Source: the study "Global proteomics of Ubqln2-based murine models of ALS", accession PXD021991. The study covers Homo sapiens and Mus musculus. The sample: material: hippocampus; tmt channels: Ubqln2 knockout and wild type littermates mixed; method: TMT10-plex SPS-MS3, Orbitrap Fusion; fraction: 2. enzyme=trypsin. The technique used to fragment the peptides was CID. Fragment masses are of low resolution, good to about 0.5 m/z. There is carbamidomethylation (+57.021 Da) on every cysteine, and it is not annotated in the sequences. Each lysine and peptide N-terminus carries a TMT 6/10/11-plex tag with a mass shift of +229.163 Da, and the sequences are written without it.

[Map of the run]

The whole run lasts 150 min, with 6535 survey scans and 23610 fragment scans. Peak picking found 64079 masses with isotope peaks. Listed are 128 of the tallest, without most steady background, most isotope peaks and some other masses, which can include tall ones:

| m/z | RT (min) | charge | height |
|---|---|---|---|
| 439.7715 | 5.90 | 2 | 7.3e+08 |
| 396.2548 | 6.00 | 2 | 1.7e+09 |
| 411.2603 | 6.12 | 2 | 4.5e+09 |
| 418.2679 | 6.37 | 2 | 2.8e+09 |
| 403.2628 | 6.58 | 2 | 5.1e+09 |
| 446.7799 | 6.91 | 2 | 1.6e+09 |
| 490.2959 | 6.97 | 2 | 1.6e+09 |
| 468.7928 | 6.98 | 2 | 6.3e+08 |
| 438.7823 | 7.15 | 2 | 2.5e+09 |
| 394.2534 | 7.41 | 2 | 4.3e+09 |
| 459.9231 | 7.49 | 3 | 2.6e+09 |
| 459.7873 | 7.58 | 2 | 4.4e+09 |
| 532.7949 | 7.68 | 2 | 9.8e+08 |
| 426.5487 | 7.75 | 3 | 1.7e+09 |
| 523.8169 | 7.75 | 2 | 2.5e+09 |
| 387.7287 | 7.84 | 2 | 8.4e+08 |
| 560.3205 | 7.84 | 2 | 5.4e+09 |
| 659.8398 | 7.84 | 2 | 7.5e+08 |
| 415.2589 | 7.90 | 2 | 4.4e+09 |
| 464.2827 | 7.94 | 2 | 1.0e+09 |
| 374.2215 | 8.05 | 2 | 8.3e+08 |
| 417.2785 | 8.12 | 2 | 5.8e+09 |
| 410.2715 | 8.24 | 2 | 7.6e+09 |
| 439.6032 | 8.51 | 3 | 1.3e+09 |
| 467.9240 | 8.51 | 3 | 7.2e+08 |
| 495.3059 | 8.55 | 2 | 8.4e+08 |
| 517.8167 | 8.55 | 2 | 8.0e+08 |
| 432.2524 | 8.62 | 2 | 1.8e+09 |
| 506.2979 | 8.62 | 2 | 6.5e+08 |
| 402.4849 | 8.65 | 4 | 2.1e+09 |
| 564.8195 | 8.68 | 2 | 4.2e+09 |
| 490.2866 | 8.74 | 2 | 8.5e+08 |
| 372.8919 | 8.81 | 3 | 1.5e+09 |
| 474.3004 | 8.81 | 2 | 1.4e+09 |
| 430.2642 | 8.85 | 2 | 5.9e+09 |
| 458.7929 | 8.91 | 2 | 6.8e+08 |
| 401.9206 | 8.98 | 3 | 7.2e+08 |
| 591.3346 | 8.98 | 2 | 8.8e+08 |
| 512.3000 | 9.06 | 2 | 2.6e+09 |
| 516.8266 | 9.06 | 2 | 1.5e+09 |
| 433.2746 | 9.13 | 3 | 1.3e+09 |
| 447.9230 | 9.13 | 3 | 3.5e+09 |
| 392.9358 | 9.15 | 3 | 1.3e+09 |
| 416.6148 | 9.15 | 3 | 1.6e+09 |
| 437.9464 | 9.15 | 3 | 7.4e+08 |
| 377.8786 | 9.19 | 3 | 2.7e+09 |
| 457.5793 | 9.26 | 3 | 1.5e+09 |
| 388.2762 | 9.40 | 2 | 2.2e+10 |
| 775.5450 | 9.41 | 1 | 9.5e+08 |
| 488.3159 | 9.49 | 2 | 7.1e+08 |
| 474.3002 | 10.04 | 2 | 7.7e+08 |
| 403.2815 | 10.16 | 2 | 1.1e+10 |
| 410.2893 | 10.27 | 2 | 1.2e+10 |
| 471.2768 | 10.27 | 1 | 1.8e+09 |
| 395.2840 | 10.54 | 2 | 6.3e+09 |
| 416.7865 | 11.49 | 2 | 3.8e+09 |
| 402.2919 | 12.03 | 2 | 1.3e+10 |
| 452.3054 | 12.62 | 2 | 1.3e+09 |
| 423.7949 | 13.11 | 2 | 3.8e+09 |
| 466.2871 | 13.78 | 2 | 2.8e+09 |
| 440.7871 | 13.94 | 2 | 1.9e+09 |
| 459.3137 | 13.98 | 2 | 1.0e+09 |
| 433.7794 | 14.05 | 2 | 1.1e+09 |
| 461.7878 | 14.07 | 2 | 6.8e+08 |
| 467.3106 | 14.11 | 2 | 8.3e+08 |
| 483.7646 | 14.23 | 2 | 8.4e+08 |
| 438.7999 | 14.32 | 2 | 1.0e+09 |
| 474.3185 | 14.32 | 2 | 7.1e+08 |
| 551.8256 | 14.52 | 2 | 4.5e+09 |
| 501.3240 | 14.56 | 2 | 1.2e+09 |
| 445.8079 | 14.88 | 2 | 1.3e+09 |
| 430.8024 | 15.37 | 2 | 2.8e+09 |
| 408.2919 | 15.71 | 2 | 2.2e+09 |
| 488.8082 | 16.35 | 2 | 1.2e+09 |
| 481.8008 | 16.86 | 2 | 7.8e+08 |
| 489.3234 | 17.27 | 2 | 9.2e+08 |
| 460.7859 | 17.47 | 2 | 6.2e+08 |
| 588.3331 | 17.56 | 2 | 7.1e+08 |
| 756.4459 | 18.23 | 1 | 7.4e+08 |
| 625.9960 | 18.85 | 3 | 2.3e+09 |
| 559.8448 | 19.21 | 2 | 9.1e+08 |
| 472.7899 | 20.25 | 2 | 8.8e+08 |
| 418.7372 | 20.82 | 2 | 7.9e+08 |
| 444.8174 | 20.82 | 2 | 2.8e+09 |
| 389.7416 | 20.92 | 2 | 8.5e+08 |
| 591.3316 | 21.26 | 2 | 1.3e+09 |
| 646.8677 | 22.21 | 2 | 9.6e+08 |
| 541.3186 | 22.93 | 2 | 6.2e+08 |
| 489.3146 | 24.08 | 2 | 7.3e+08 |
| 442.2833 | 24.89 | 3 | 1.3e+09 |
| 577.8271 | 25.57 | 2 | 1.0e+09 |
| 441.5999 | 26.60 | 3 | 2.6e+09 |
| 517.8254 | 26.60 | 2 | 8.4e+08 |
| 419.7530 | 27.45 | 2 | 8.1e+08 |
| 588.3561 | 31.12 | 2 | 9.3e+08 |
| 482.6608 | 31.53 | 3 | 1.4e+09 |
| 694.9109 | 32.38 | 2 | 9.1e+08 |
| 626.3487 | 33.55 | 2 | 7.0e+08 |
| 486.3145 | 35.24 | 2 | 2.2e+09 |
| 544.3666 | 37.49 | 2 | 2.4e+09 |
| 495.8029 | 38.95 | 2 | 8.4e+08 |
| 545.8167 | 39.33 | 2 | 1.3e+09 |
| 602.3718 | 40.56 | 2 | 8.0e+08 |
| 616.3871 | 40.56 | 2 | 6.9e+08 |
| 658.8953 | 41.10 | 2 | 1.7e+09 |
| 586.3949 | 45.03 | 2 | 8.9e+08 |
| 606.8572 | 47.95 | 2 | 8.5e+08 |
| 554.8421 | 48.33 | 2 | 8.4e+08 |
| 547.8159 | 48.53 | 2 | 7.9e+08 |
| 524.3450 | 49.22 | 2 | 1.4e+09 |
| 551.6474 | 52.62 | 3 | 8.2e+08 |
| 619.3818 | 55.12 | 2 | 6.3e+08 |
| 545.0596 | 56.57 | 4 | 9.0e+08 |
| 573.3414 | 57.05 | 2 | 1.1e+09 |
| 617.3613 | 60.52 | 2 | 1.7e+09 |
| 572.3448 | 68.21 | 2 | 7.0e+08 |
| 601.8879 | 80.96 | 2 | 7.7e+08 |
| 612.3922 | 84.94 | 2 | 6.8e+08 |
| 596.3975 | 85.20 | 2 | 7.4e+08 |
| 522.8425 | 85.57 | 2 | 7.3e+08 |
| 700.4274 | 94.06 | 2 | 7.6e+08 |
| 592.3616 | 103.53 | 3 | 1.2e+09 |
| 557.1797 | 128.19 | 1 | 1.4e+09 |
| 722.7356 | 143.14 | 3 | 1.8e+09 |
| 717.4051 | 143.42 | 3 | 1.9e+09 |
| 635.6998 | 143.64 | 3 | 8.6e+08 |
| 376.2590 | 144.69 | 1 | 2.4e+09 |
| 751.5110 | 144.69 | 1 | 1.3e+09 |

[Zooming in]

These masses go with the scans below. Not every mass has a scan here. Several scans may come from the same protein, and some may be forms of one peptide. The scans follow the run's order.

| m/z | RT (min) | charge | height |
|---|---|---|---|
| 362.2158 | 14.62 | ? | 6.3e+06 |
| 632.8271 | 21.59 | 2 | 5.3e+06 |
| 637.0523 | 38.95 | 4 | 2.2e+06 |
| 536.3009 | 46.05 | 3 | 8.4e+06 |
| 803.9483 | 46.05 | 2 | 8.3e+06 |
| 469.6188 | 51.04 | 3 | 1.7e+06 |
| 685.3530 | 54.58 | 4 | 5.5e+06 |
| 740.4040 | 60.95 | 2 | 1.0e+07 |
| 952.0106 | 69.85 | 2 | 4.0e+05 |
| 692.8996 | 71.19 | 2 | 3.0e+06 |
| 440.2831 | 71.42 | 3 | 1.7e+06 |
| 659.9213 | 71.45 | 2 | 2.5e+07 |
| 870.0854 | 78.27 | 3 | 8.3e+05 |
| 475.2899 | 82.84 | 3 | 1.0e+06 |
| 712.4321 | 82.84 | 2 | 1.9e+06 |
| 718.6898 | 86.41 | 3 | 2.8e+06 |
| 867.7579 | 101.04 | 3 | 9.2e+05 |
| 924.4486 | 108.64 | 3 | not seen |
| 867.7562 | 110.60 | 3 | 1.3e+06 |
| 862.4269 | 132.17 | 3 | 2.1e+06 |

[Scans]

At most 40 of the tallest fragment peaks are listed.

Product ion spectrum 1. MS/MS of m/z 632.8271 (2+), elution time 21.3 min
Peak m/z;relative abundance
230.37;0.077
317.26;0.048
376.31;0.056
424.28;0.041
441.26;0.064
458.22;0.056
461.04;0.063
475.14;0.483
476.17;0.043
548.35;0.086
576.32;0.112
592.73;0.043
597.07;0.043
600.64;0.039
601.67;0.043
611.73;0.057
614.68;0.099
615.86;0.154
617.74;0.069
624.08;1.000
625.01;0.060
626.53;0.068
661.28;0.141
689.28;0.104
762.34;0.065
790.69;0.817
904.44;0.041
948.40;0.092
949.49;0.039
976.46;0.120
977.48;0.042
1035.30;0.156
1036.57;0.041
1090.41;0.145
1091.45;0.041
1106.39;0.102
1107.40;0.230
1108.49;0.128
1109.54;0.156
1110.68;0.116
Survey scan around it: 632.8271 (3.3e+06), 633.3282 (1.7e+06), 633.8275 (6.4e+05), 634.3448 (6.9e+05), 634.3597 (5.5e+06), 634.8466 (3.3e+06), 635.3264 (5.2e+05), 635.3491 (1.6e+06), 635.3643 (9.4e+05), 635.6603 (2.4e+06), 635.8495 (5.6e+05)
Fragment ions:
* 475.14 = y(3) +WNR
* 948.40 = y(8)
* 317.26 = b(1) +S
* 548.35 = b(4) +GSS
* 661.28 = b(5) +L
* 976.46 = b(7) +EW
* 1090.41 = b(8) +N
* 458.22 = y(3)-17
* 762.34 = a(6)
* 624.08 = prec-18^2+
* 476.17 = y(3) M+1
* 949.49 = y(8) M+1
* 977.48 = b(7) M+1
* 1091.45 = b(8) M+1
Call: SGSSLEWNR (confident, 99%)

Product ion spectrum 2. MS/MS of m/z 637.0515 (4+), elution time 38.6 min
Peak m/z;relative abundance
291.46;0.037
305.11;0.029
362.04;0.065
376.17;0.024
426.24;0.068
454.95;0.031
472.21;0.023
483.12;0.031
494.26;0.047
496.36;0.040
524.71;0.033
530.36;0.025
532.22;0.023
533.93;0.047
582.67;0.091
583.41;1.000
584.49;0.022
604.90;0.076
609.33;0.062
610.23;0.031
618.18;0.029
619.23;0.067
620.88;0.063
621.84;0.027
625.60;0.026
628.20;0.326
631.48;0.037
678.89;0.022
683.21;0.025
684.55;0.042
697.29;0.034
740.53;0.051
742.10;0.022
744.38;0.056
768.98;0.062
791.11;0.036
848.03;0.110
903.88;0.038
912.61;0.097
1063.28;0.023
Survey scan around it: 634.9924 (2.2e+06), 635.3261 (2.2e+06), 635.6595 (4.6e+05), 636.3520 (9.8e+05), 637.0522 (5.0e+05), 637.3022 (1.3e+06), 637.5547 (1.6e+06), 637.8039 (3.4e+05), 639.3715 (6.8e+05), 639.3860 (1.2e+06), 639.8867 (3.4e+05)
Fragment ions:
* 494.26 = y(4)
* 631.48 = y(5) +H
* 618.18 = y(12)^2+
* 740.53 = y(14)^2+ +PF
* 768.98 = y(15)^2+ +G
* 848.03 = y(17)^2+ +GT
* 912.61 = y(18)^2+ +E
* 472.21 = b(2) +NQ
* 609.33 = b(3) +H
* 582.67 = b(9)^2+
* 742.10 = b(12)^2+ +FTA
* 610.23 = b(3) M+1
Call: NQHLEGTGPFTAGTGCGHFGDR (confident, 99%)

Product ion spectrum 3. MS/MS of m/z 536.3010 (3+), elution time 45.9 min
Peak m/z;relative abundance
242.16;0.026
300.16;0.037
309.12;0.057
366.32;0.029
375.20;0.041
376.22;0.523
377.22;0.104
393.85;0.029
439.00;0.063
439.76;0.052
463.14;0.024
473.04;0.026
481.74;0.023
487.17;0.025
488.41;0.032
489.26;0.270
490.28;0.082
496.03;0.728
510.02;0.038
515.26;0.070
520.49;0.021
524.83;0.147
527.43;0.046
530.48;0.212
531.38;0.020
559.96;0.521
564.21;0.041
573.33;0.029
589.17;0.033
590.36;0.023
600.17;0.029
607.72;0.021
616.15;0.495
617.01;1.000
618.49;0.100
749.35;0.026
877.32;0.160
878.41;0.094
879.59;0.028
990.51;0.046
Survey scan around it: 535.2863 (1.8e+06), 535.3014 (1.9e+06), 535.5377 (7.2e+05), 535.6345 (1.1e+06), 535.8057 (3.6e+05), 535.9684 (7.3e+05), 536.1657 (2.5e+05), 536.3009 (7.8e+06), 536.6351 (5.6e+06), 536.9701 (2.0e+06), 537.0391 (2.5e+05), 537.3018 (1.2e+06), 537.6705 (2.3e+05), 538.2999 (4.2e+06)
Fragment ions:
* 376.22 = y(1) +K
* 489.26 = y(2) +L
* 309.12 = y(3)^2+ +Q
* 589.17 = b(3) +TEE
* 749.35 = b(4) +C
* 375.20 = b(4)^2+
* 877.32 = b(5) +Q
* 990.51 = b(6) +L
* 496.03 = b(6)^2+
* 559.96 = b(7)^2+ +Q
* 616.15 = b(8)^2+ +L
* 530.48 = prec-18^3+
* 377.22 = y(1) M+1
* 490.28 = y(2) M+1
* 878.41 = b(5) M+1
Call: TEECQLQLK (confident, 99%)

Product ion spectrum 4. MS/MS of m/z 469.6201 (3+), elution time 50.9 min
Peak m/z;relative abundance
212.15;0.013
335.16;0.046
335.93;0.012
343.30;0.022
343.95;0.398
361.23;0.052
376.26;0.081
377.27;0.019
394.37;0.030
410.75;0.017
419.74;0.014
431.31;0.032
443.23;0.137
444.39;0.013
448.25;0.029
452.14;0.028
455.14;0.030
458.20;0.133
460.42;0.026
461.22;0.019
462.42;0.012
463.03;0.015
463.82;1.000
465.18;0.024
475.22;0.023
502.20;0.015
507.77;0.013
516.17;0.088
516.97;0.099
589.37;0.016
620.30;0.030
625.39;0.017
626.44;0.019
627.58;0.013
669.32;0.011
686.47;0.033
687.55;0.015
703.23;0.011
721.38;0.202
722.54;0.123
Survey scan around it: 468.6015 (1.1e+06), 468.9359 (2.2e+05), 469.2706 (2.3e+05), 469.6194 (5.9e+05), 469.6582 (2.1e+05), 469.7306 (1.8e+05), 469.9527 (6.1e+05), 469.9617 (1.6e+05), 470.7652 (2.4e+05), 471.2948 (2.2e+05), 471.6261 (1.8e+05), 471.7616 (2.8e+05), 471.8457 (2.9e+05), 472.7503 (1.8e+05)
Fragment ions:
* 376.26 = y(1) +K
* 475.22 = y(2) +V
* 686.47 = y(4) +PN
* 343.95 = y(4)^2+
* 394.37 = y(5)^2+ +T
* 620.30 = b(3) +NLY
* 721.38 = b(4) +T
* 361.23 = b(4)^2+
* 516.17 = b(7)^2+ +PNV
* 463.82 = prec-18^3+
* 377.27 = y(1) M+1
* 687.55 = y(4) M+1
* 722.54 = b(4) M+1
Call: NLYTPNVK (confident, 98%)

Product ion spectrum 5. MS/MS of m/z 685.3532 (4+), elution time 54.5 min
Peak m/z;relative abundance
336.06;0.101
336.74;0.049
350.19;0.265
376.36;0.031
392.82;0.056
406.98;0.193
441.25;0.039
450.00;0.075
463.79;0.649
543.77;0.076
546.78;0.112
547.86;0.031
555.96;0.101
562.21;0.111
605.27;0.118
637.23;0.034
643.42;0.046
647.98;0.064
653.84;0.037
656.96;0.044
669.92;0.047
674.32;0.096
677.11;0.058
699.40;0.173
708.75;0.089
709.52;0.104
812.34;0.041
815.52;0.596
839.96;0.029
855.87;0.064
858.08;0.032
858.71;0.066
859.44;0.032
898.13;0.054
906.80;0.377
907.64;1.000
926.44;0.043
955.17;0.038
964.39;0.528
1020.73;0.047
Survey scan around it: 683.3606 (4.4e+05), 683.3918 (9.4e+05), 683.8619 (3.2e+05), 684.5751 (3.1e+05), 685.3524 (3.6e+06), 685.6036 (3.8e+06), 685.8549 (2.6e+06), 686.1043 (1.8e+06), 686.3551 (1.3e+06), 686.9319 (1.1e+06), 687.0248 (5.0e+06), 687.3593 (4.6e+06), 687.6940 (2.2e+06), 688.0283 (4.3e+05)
Fragment ions:
* 708.75 = y(13)^2+
* 858.71 = y(16)^2+ +SPD
* 906.80 = y(17)^2+ +P
* 605.27 = y(17)^3+
* 964.39 = y(18)^2+ +N
* 1020.73 = y(19)^2+ +L
* 562.21 = b(3) +TAC
* 699.40 = b(4) +H
* 350.19 = b(4)^2+
* 812.34 = b(5) +L
* 406.98 = b(5)^2+
* 926.44 = b(6) +N
* 463.79 = b(6)^2+
* 555.96 = b(8)^2+ +PS
* 546.78 = b(8)-18^2+
Call: TACHLNPSPDGEAYTLASRPPVR (probable, 90%)

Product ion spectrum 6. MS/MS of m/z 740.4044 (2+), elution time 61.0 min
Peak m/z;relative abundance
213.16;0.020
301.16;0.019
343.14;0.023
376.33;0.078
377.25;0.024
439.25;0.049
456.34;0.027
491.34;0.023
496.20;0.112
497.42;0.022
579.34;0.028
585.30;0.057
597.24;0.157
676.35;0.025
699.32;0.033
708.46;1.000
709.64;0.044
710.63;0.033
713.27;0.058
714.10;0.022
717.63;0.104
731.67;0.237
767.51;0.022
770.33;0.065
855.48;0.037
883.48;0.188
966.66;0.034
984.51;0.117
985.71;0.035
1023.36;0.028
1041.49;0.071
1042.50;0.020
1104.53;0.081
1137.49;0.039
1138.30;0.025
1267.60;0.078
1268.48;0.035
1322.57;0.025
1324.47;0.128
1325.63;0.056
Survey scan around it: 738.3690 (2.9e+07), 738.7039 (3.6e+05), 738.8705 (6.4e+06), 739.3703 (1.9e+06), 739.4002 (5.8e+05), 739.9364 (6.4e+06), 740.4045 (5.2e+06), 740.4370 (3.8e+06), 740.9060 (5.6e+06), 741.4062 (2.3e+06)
Fragment ions:
* 213.16 = y(2) +GH
* 496.20 = y(5) +GPE
* 597.24 = y(6) +T
* 1137.49 = y(11)
* 343.14 = b(1) +L
* 456.34 = b(2) +L
* 585.30 = b(3) +E
* 713.27 = b(4) +Q
* 770.33 = b(5) +G
* 883.48 = b(6) +I
* 984.51 = b(7) +T
* 1041.49 = b(8) +G
* 1267.60 = b(10) +PE
* 1324.47 = b(11) +G
* 579.34 = y(6)-18
* 966.66 = b(7)-18
* 855.48 = a(6)
* 731.67 = prec-18^2+
* 714.10 = b(4) M+1
* 1042.50 = b(8) M+1
* 1138.30 = y(11) M+1
* 1268.48 = b(10) M+1
* 1325.63 = b(11) M+1
Call: LLEQGITGPEGH (confident, 99%)

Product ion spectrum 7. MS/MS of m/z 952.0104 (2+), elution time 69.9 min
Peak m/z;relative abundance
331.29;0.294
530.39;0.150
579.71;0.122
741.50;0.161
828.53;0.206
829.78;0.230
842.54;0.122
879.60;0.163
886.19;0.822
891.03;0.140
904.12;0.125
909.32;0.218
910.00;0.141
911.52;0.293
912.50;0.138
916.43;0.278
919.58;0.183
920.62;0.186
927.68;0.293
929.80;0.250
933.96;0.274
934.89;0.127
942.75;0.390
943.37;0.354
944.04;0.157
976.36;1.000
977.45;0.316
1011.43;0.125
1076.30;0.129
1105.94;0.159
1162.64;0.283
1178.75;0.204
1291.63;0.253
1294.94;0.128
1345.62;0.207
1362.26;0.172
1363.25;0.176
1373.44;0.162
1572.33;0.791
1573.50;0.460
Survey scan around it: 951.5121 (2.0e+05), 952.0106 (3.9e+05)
Fragment ions:
* 530.39 = y(5)
* 879.60 = y(8) +YGE
* 976.36 = y(9) +P
* 1162.64 = y(11) +SV
* 1291.63 = y(12) +E
* 331.29 = b(1) +T
* 741.50 = b(5)
* 828.53 = b(6) +S
* 927.68 = b(7) +V
* 942.75 = prec-18^2+
* 977.45 = y(9) M+1
Call: TPLAESVPYGEAVANR (confident, 99%)

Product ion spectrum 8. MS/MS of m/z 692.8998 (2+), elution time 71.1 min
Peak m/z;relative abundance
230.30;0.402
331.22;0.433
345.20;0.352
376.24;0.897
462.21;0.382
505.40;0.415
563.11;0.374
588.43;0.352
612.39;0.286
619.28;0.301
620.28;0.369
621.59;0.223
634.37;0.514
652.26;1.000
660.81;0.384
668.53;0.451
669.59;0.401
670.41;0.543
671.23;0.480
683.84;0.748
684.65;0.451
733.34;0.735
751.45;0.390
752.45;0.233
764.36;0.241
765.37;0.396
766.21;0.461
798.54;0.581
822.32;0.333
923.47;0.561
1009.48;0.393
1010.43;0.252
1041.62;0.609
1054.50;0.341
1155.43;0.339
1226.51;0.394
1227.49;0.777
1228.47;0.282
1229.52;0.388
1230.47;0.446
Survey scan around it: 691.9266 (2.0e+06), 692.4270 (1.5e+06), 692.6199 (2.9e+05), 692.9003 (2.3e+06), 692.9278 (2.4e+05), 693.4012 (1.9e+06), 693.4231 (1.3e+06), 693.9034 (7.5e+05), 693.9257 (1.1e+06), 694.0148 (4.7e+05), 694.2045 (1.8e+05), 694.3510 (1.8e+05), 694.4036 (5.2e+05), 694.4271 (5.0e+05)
Fragment ions:
* 376.24 = y(1) +K
* 505.40 = y(2) +E
* 652.26 = y(3) +F
* 751.45 = y(4) +V
* 822.32 = y(5) +A
* 923.47 = y(6) +T
* 1054.50 = y(7) +M
* 331.22 = b(1) +T
* 462.21 = b(2) +M
* 634.37 = b(4) +TA
* 733.34 = b(5) +V
* 1009.48 = b(7) +FE
* 683.84 = prec-18^2+
* 752.45 = y(4) M+1
* 1010.43 = b(7) M+1
Call: TMTAVFEK (confident, 99%)

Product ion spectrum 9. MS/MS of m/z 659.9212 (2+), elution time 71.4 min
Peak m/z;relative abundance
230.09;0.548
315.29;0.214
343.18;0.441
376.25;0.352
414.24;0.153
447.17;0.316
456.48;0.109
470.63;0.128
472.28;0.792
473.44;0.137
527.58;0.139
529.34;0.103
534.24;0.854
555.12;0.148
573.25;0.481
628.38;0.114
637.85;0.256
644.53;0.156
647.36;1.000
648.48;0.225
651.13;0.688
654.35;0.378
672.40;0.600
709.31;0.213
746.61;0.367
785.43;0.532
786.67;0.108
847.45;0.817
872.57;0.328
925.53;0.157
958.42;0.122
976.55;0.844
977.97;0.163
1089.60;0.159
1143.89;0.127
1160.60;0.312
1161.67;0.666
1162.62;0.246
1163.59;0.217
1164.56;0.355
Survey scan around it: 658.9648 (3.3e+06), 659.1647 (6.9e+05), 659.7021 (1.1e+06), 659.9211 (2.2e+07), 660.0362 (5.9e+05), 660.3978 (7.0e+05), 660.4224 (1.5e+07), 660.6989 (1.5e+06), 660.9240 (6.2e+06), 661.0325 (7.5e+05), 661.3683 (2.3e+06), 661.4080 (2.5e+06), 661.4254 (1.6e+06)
Fragment ions:
* 376.25 = y(1) +K
* 447.17 = y(2) +A
* 534.24 = y(3) +S
* 647.36 = y(4) +I
* 746.61 = y(5) +V
* 847.45 = y(6) +T
* 976.55 = y(7) +E
* 343.18 = b(1) +I
* 472.28 = b(2) +E
* 573.25 = b(3) +T
* 672.40 = b(4) +V
* 785.43 = b(5) +I
* 872.57 = b(6) +S
* 958.42 = y(7)-18
* 654.35 = b(4)-18
* 925.53 = b(7)-18
* 315.29 = a(1) or y(4)-18^2+
* 651.13 = prec-18^2+
* 473.44 = b(2) M+1
* 648.48 = y(4) M+1
Call: IETVISAK (confident, 99%)

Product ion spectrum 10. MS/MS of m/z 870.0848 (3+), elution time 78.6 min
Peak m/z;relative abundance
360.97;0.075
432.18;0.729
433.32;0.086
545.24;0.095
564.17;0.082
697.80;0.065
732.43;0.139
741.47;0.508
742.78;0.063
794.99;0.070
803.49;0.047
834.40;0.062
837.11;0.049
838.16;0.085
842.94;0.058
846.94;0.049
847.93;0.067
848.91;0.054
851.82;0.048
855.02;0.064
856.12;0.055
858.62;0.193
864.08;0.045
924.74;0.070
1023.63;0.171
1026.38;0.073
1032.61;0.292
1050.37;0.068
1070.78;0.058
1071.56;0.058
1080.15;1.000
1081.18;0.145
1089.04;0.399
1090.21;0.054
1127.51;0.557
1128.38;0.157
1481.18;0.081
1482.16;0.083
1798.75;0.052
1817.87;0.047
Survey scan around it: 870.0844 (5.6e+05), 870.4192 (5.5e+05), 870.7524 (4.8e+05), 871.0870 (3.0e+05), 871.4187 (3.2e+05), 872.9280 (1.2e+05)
Fragment ions:
* 432.18 = y(3) +PCR
* 545.24 = y(4) +L
* 741.47 = y(12)^2+
* 360.97 = b(1) +M
* 1026.38 = b(8)
* 1127.51 = b(9) +T
* 564.17 = b(9)^2+
* 742.78 = b(12)^2+ +PPY
* 1032.61 = b(17)^2+
* 1089.04 = b(18)^2+ +L
* 732.43 = y(12)-18^2+
* 834.40 = b(14)-18^2+
* 1023.63 = b(17)-18^2+
* 1080.15 = b(18)-18^2+
* 864.08 = prec-18^3+
* 433.32 = y(3) M+1
* 1128.38 = b(9) M+1
Call: MPPAAAEETPPYSNYNTLPCR (probable, 90%)

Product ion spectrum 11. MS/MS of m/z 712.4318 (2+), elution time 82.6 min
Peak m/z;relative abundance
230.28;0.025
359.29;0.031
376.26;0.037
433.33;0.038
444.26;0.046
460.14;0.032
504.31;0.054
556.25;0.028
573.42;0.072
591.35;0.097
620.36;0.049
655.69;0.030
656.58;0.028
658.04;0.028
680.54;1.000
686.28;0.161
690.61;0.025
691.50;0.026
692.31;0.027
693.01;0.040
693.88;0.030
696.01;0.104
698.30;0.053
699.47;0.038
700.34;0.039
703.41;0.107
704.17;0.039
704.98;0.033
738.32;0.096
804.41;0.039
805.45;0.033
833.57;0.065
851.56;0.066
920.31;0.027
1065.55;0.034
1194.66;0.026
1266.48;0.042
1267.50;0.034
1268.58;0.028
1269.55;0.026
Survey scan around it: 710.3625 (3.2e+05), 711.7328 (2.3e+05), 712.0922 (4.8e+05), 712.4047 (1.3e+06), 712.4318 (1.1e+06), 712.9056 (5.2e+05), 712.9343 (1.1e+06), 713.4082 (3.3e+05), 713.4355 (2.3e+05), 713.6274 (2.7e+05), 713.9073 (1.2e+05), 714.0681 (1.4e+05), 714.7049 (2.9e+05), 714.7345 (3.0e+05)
Fragment ions:
* 376.26 = y(1) +K
* 433.33 = y(2) +G
* 504.31 = y(3) +A
* 591.35 = y(4) +S
* 738.32 = y(5) +F
* 851.56 = y(6) +L
* 1065.55 = y(8) +TL
* 460.14 = b(2) +ET
* 686.28 = b(4) +LL
* 703.41 = prec-18^2+
Call: ETLLFSAGK (confident, 99%)

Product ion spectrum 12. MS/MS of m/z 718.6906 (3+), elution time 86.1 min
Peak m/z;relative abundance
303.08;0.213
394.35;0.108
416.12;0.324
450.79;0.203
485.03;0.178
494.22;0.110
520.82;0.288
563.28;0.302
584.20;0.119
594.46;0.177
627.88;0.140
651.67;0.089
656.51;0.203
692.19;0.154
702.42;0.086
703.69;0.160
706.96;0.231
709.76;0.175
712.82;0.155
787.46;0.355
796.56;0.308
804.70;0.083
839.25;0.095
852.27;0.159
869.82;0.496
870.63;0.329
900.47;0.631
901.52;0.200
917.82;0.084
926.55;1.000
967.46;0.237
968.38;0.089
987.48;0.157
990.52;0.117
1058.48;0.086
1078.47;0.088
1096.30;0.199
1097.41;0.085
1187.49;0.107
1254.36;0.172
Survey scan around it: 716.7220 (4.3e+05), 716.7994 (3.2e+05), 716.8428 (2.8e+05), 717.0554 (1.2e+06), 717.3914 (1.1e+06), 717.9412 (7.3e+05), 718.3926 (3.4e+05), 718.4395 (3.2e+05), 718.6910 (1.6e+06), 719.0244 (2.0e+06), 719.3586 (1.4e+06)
Fragment ions:
* 303.08 = y(2) +QR
* 416.12 = y(3) +I
* 563.28 = y(4) +F
* 692.19 = y(5) +E
* 852.27 = y(6) +C
* 967.46 = y(7) +D
* 1096.30 = y(8) +E
* 584.20 = y(9)^2+ +A
* 1254.36 = y(10) +S
* 627.88 = y(10)^2+
* 394.35 = b(5)^2+
* 900.47 = b(6) +I
* 987.48 = b(7) +S
* 1058.48 = b(8) +A
* 1187.49 = b(9) +E
* 594.46 = b(9)^2+
* 651.67 = b(10)^2+ +D
* 796.56 = b(12)^2+ +CE
* 869.82 = b(13)^2+ +F
* 926.55 = b(14)^2+ +I
* 990.52 = b(15)^2+ +Q
* 520.82 = b(8)-18^2+
* 787.46 = b(5) or b(12)-18^2+
* 712.82 = prec-18^3+
* 901.52 = b(6) M+1
* 968.38 = y(7) M+1
* 1097.41 = y(8) M+1
Call: LQGQMISAEDCEFIQR (confident, 99%)

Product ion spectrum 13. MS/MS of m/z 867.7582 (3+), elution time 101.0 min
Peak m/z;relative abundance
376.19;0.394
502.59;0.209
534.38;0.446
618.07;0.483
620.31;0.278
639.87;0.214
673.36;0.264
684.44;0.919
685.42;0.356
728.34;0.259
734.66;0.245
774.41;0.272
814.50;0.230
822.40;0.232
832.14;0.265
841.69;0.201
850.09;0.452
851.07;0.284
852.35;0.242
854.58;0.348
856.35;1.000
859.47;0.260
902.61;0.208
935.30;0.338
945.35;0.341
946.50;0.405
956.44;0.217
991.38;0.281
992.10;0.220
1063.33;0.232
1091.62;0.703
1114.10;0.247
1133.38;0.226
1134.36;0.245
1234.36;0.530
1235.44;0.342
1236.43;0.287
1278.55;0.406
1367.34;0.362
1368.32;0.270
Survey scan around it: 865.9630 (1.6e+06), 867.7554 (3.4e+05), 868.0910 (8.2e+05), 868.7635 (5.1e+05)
Fragment ions:
* 376.19 = y(1) +K
* 534.38 = y(3) +GT
* 822.40 = y(5) +CQ
* 1367.34 = y(10)
* 684.44 = y(10)^2+
* 734.66 = y(11)^2+ +T
* 992.10 = y(16)^2+
* 814.50 = b(5)
* 945.35 = b(6) +M
* 1133.38 = b(8) +GM
* 1234.36 = b(9) +T
* 1063.33 = b(17)^2+
* 618.07 = b(3) or b(9)^2+
* 1235.44 = b(9) M+1
* 1368.32 = y(10) M+1
Call: LQM[Oxidation]PVMGMTPADDFCQGTK (possible, 60%); alternatively LQMPVM[Oxidation]GMTPADDFCQGTK (unlikely, 25%); alternatively another sequence or form (unlikely, 15%)

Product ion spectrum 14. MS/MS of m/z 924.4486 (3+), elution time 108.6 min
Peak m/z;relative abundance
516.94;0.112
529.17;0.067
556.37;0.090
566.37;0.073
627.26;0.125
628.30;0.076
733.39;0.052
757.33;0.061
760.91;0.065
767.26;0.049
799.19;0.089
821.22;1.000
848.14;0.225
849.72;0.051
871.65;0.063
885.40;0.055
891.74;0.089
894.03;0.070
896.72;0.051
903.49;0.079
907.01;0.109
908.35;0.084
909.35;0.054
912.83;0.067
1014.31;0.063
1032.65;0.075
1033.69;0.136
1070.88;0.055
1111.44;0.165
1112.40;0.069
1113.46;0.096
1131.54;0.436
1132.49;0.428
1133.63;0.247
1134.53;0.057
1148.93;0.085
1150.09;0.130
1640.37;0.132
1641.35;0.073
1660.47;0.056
Fragment ions:
* 627.26 = y(7)
* 885.40 = y(9) +EE
* 1111.44 = y(11) +PE
* 556.37 = y(11)^2+
* 733.39 = b(4)
* 1032.65 = b(6) +WI
* 516.94 = b(6)^2+
* 1131.54 = b(7) +V
* 1113.46 = b(7)-18
* 821.22 = b(13)-18^2+
* 1112.40 = y(11) M+1
Call: YPDQWIVPGGGMEPEEEPGGAAVR selected as M+1 (possible, 45%); alternatively another sequence or form (possible, 55%)

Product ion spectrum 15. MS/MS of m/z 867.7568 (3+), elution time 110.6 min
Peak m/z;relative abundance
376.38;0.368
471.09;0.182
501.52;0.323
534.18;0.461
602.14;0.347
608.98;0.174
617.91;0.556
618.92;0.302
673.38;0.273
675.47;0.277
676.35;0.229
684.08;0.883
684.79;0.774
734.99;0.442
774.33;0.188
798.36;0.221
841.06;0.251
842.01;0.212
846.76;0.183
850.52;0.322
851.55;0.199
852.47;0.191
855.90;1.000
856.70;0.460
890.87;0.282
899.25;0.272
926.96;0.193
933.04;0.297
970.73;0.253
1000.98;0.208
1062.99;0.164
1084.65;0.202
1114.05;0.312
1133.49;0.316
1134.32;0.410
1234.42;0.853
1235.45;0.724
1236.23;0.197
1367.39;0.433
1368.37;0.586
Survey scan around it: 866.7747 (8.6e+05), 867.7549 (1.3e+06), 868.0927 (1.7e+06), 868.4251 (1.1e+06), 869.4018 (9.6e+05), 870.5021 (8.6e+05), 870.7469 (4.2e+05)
Fragment ions:
* 376.38 = y(1) +K
* 534.18 = y(3) +GT
* 1084.65 = y(7)
* 1367.39 = y(10) +PAD
* 684.08 = y(10)^2+
* 734.99 = y(11)^2+ +T
* 471.09 = b(2) +LQ
* 602.14 = b(3) +M
* 798.36 = b(5) +PV
* 1133.49 = b(8) +M[Oxidation]GM
* 1234.42 = b(9) +T
* 617.91 = b(9)^2+
* 890.87 = b(14)^2+
* 970.73 = b(15)^2+ +C
* 1062.99 = b(17)^2+ +QG
* 608.98 = b(9)-18^2+
* 1235.45 = b(9) M+1
Call: LQMPVM[Oxidation]GMTPADDFCQGTK (likely, 75%); alternatively LQMPVMGM[Oxidation]TPADDFCQGTK (unlikely, 15%)

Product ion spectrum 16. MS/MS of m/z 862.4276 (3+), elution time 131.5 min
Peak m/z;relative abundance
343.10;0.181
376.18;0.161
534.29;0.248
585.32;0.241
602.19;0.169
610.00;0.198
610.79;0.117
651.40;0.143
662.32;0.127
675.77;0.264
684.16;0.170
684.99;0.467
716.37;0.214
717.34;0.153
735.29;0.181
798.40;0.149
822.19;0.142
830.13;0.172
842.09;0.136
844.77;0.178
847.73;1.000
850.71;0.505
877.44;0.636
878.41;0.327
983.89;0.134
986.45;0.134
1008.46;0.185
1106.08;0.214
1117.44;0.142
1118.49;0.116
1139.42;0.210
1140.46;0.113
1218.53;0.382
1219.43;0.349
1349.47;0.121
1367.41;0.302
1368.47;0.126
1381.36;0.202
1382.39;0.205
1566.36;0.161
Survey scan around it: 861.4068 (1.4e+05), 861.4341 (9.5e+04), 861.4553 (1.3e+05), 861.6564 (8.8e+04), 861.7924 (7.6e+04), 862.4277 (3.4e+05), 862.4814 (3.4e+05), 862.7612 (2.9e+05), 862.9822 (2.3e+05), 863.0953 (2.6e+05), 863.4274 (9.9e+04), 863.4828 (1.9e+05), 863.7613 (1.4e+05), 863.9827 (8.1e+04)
Fragment ions:
* 376.18 = y(1) +K
* 534.29 = y(3) +GT
* 662.32 = y(4) +Q
* 822.19 = y(5) +C
* 1367.41 = y(10)
* 684.16 = y(10)^2+
* 735.29 = y(11)^2+ +T
* 343.10 = b(1) +L
* 602.19 = b(3) +QM
* 798.40 = b(5) +PV
* 986.45 = b(7) +MG
* 1117.44 = b(8) +M
* 1218.53 = b(9) +T
* 610.00 = b(9)^2+
* 1349.47 = y(10)-18
* 675.77 = y(10)-17^2+ or y(10)-18^2+
* 983.89 = y(16)-17^2+ or y(16)-18^2+
* 1118.49 = b(8) M+1
* 1219.43 = b(9) M+1
* 1368.47 = y(10) M+1
Call: LQMPVMGMTPADDFCQGTK (confident, 99%)

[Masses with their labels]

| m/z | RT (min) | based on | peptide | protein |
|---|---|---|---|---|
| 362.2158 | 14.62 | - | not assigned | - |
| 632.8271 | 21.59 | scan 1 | SGSSLEWNR | Tanc1 |
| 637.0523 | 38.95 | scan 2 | NQHLEGTGPFTAGTGCGHFGDR | Tanc1 |
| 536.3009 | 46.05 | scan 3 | TEECQLQLK | Ppp1r21 |
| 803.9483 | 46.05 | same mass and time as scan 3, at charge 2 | TEECQLQLK | Ppp1r21 |
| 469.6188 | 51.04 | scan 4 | NLYTPNVK | Tanc1 |
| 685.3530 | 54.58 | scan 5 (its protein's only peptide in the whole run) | TACHLNPSPDGEAYTLASRPPVR | Grid1 (rests on one peptide) |
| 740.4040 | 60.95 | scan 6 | LLEQGITGPEGH | Dpysl4 |
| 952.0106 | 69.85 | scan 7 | TPLAESVPYGEAVANR | Ppp1r21 |
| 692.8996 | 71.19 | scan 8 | TMTAVFEK | Ppp1r21 |
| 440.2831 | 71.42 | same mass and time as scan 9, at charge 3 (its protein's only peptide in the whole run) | IETVISAK | Tspan2 (rests on one peptide) |
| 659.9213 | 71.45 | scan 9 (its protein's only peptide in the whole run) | IETVISAK | Tspan2 (rests on one peptide) |
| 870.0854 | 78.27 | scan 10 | MPPAAAEETPPYSNYNTLPCR | TIAM1 |
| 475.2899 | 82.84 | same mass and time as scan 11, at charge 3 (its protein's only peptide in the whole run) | ETLLFSAGK | Slitrk3 (rests on one peptide) |
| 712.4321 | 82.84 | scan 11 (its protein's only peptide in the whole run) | ETLLFSAGK | Slitrk3 (rests on one peptide) |
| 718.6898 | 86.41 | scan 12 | LQGQMISAEDCEFIQR | Atp6v1h |
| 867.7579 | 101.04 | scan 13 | LQM[Oxidation]PVMGMTPADDFCQGTK (site uncertain) | Dpysl4 |
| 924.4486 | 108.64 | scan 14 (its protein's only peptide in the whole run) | YPDQWIVPGGGMEPEEEPGGAAVR selected as M+1 (only a guess) | Nudt4 (or a close relative), if the peptide is right (rests on one peptide) |
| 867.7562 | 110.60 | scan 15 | LQMPVM[Oxidation]GMTPADDFCQGTK (site uncertain) | Dpysl4 |
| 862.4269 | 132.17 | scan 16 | LQMPVMGMTPADDFCQGTK | Dpysl4 |

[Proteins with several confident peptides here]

- Scans 1, 2 and 4: 3 peptides of Protein TANC1 (Tanc1, Q0VGY8). These scans cover residues 237-245, 904-911 and 1576-1597 of its 1856 residues.
- Scans 3, 7 and 8: 3 peptides of Protein phosphatase 1 regulatory subunit 21 (Ppp1r21, Q3TDD9). These scans cover residues 197-205, 390-397 and 533-548 of its 780 residues.
- Scans 6, 13, 15 and 16: 2 peptides of Dihydropyrimidinase-related protein 4 (Dpysl4, O35098). These scans cover residues 76-94 and 212-223 of its 572 residues.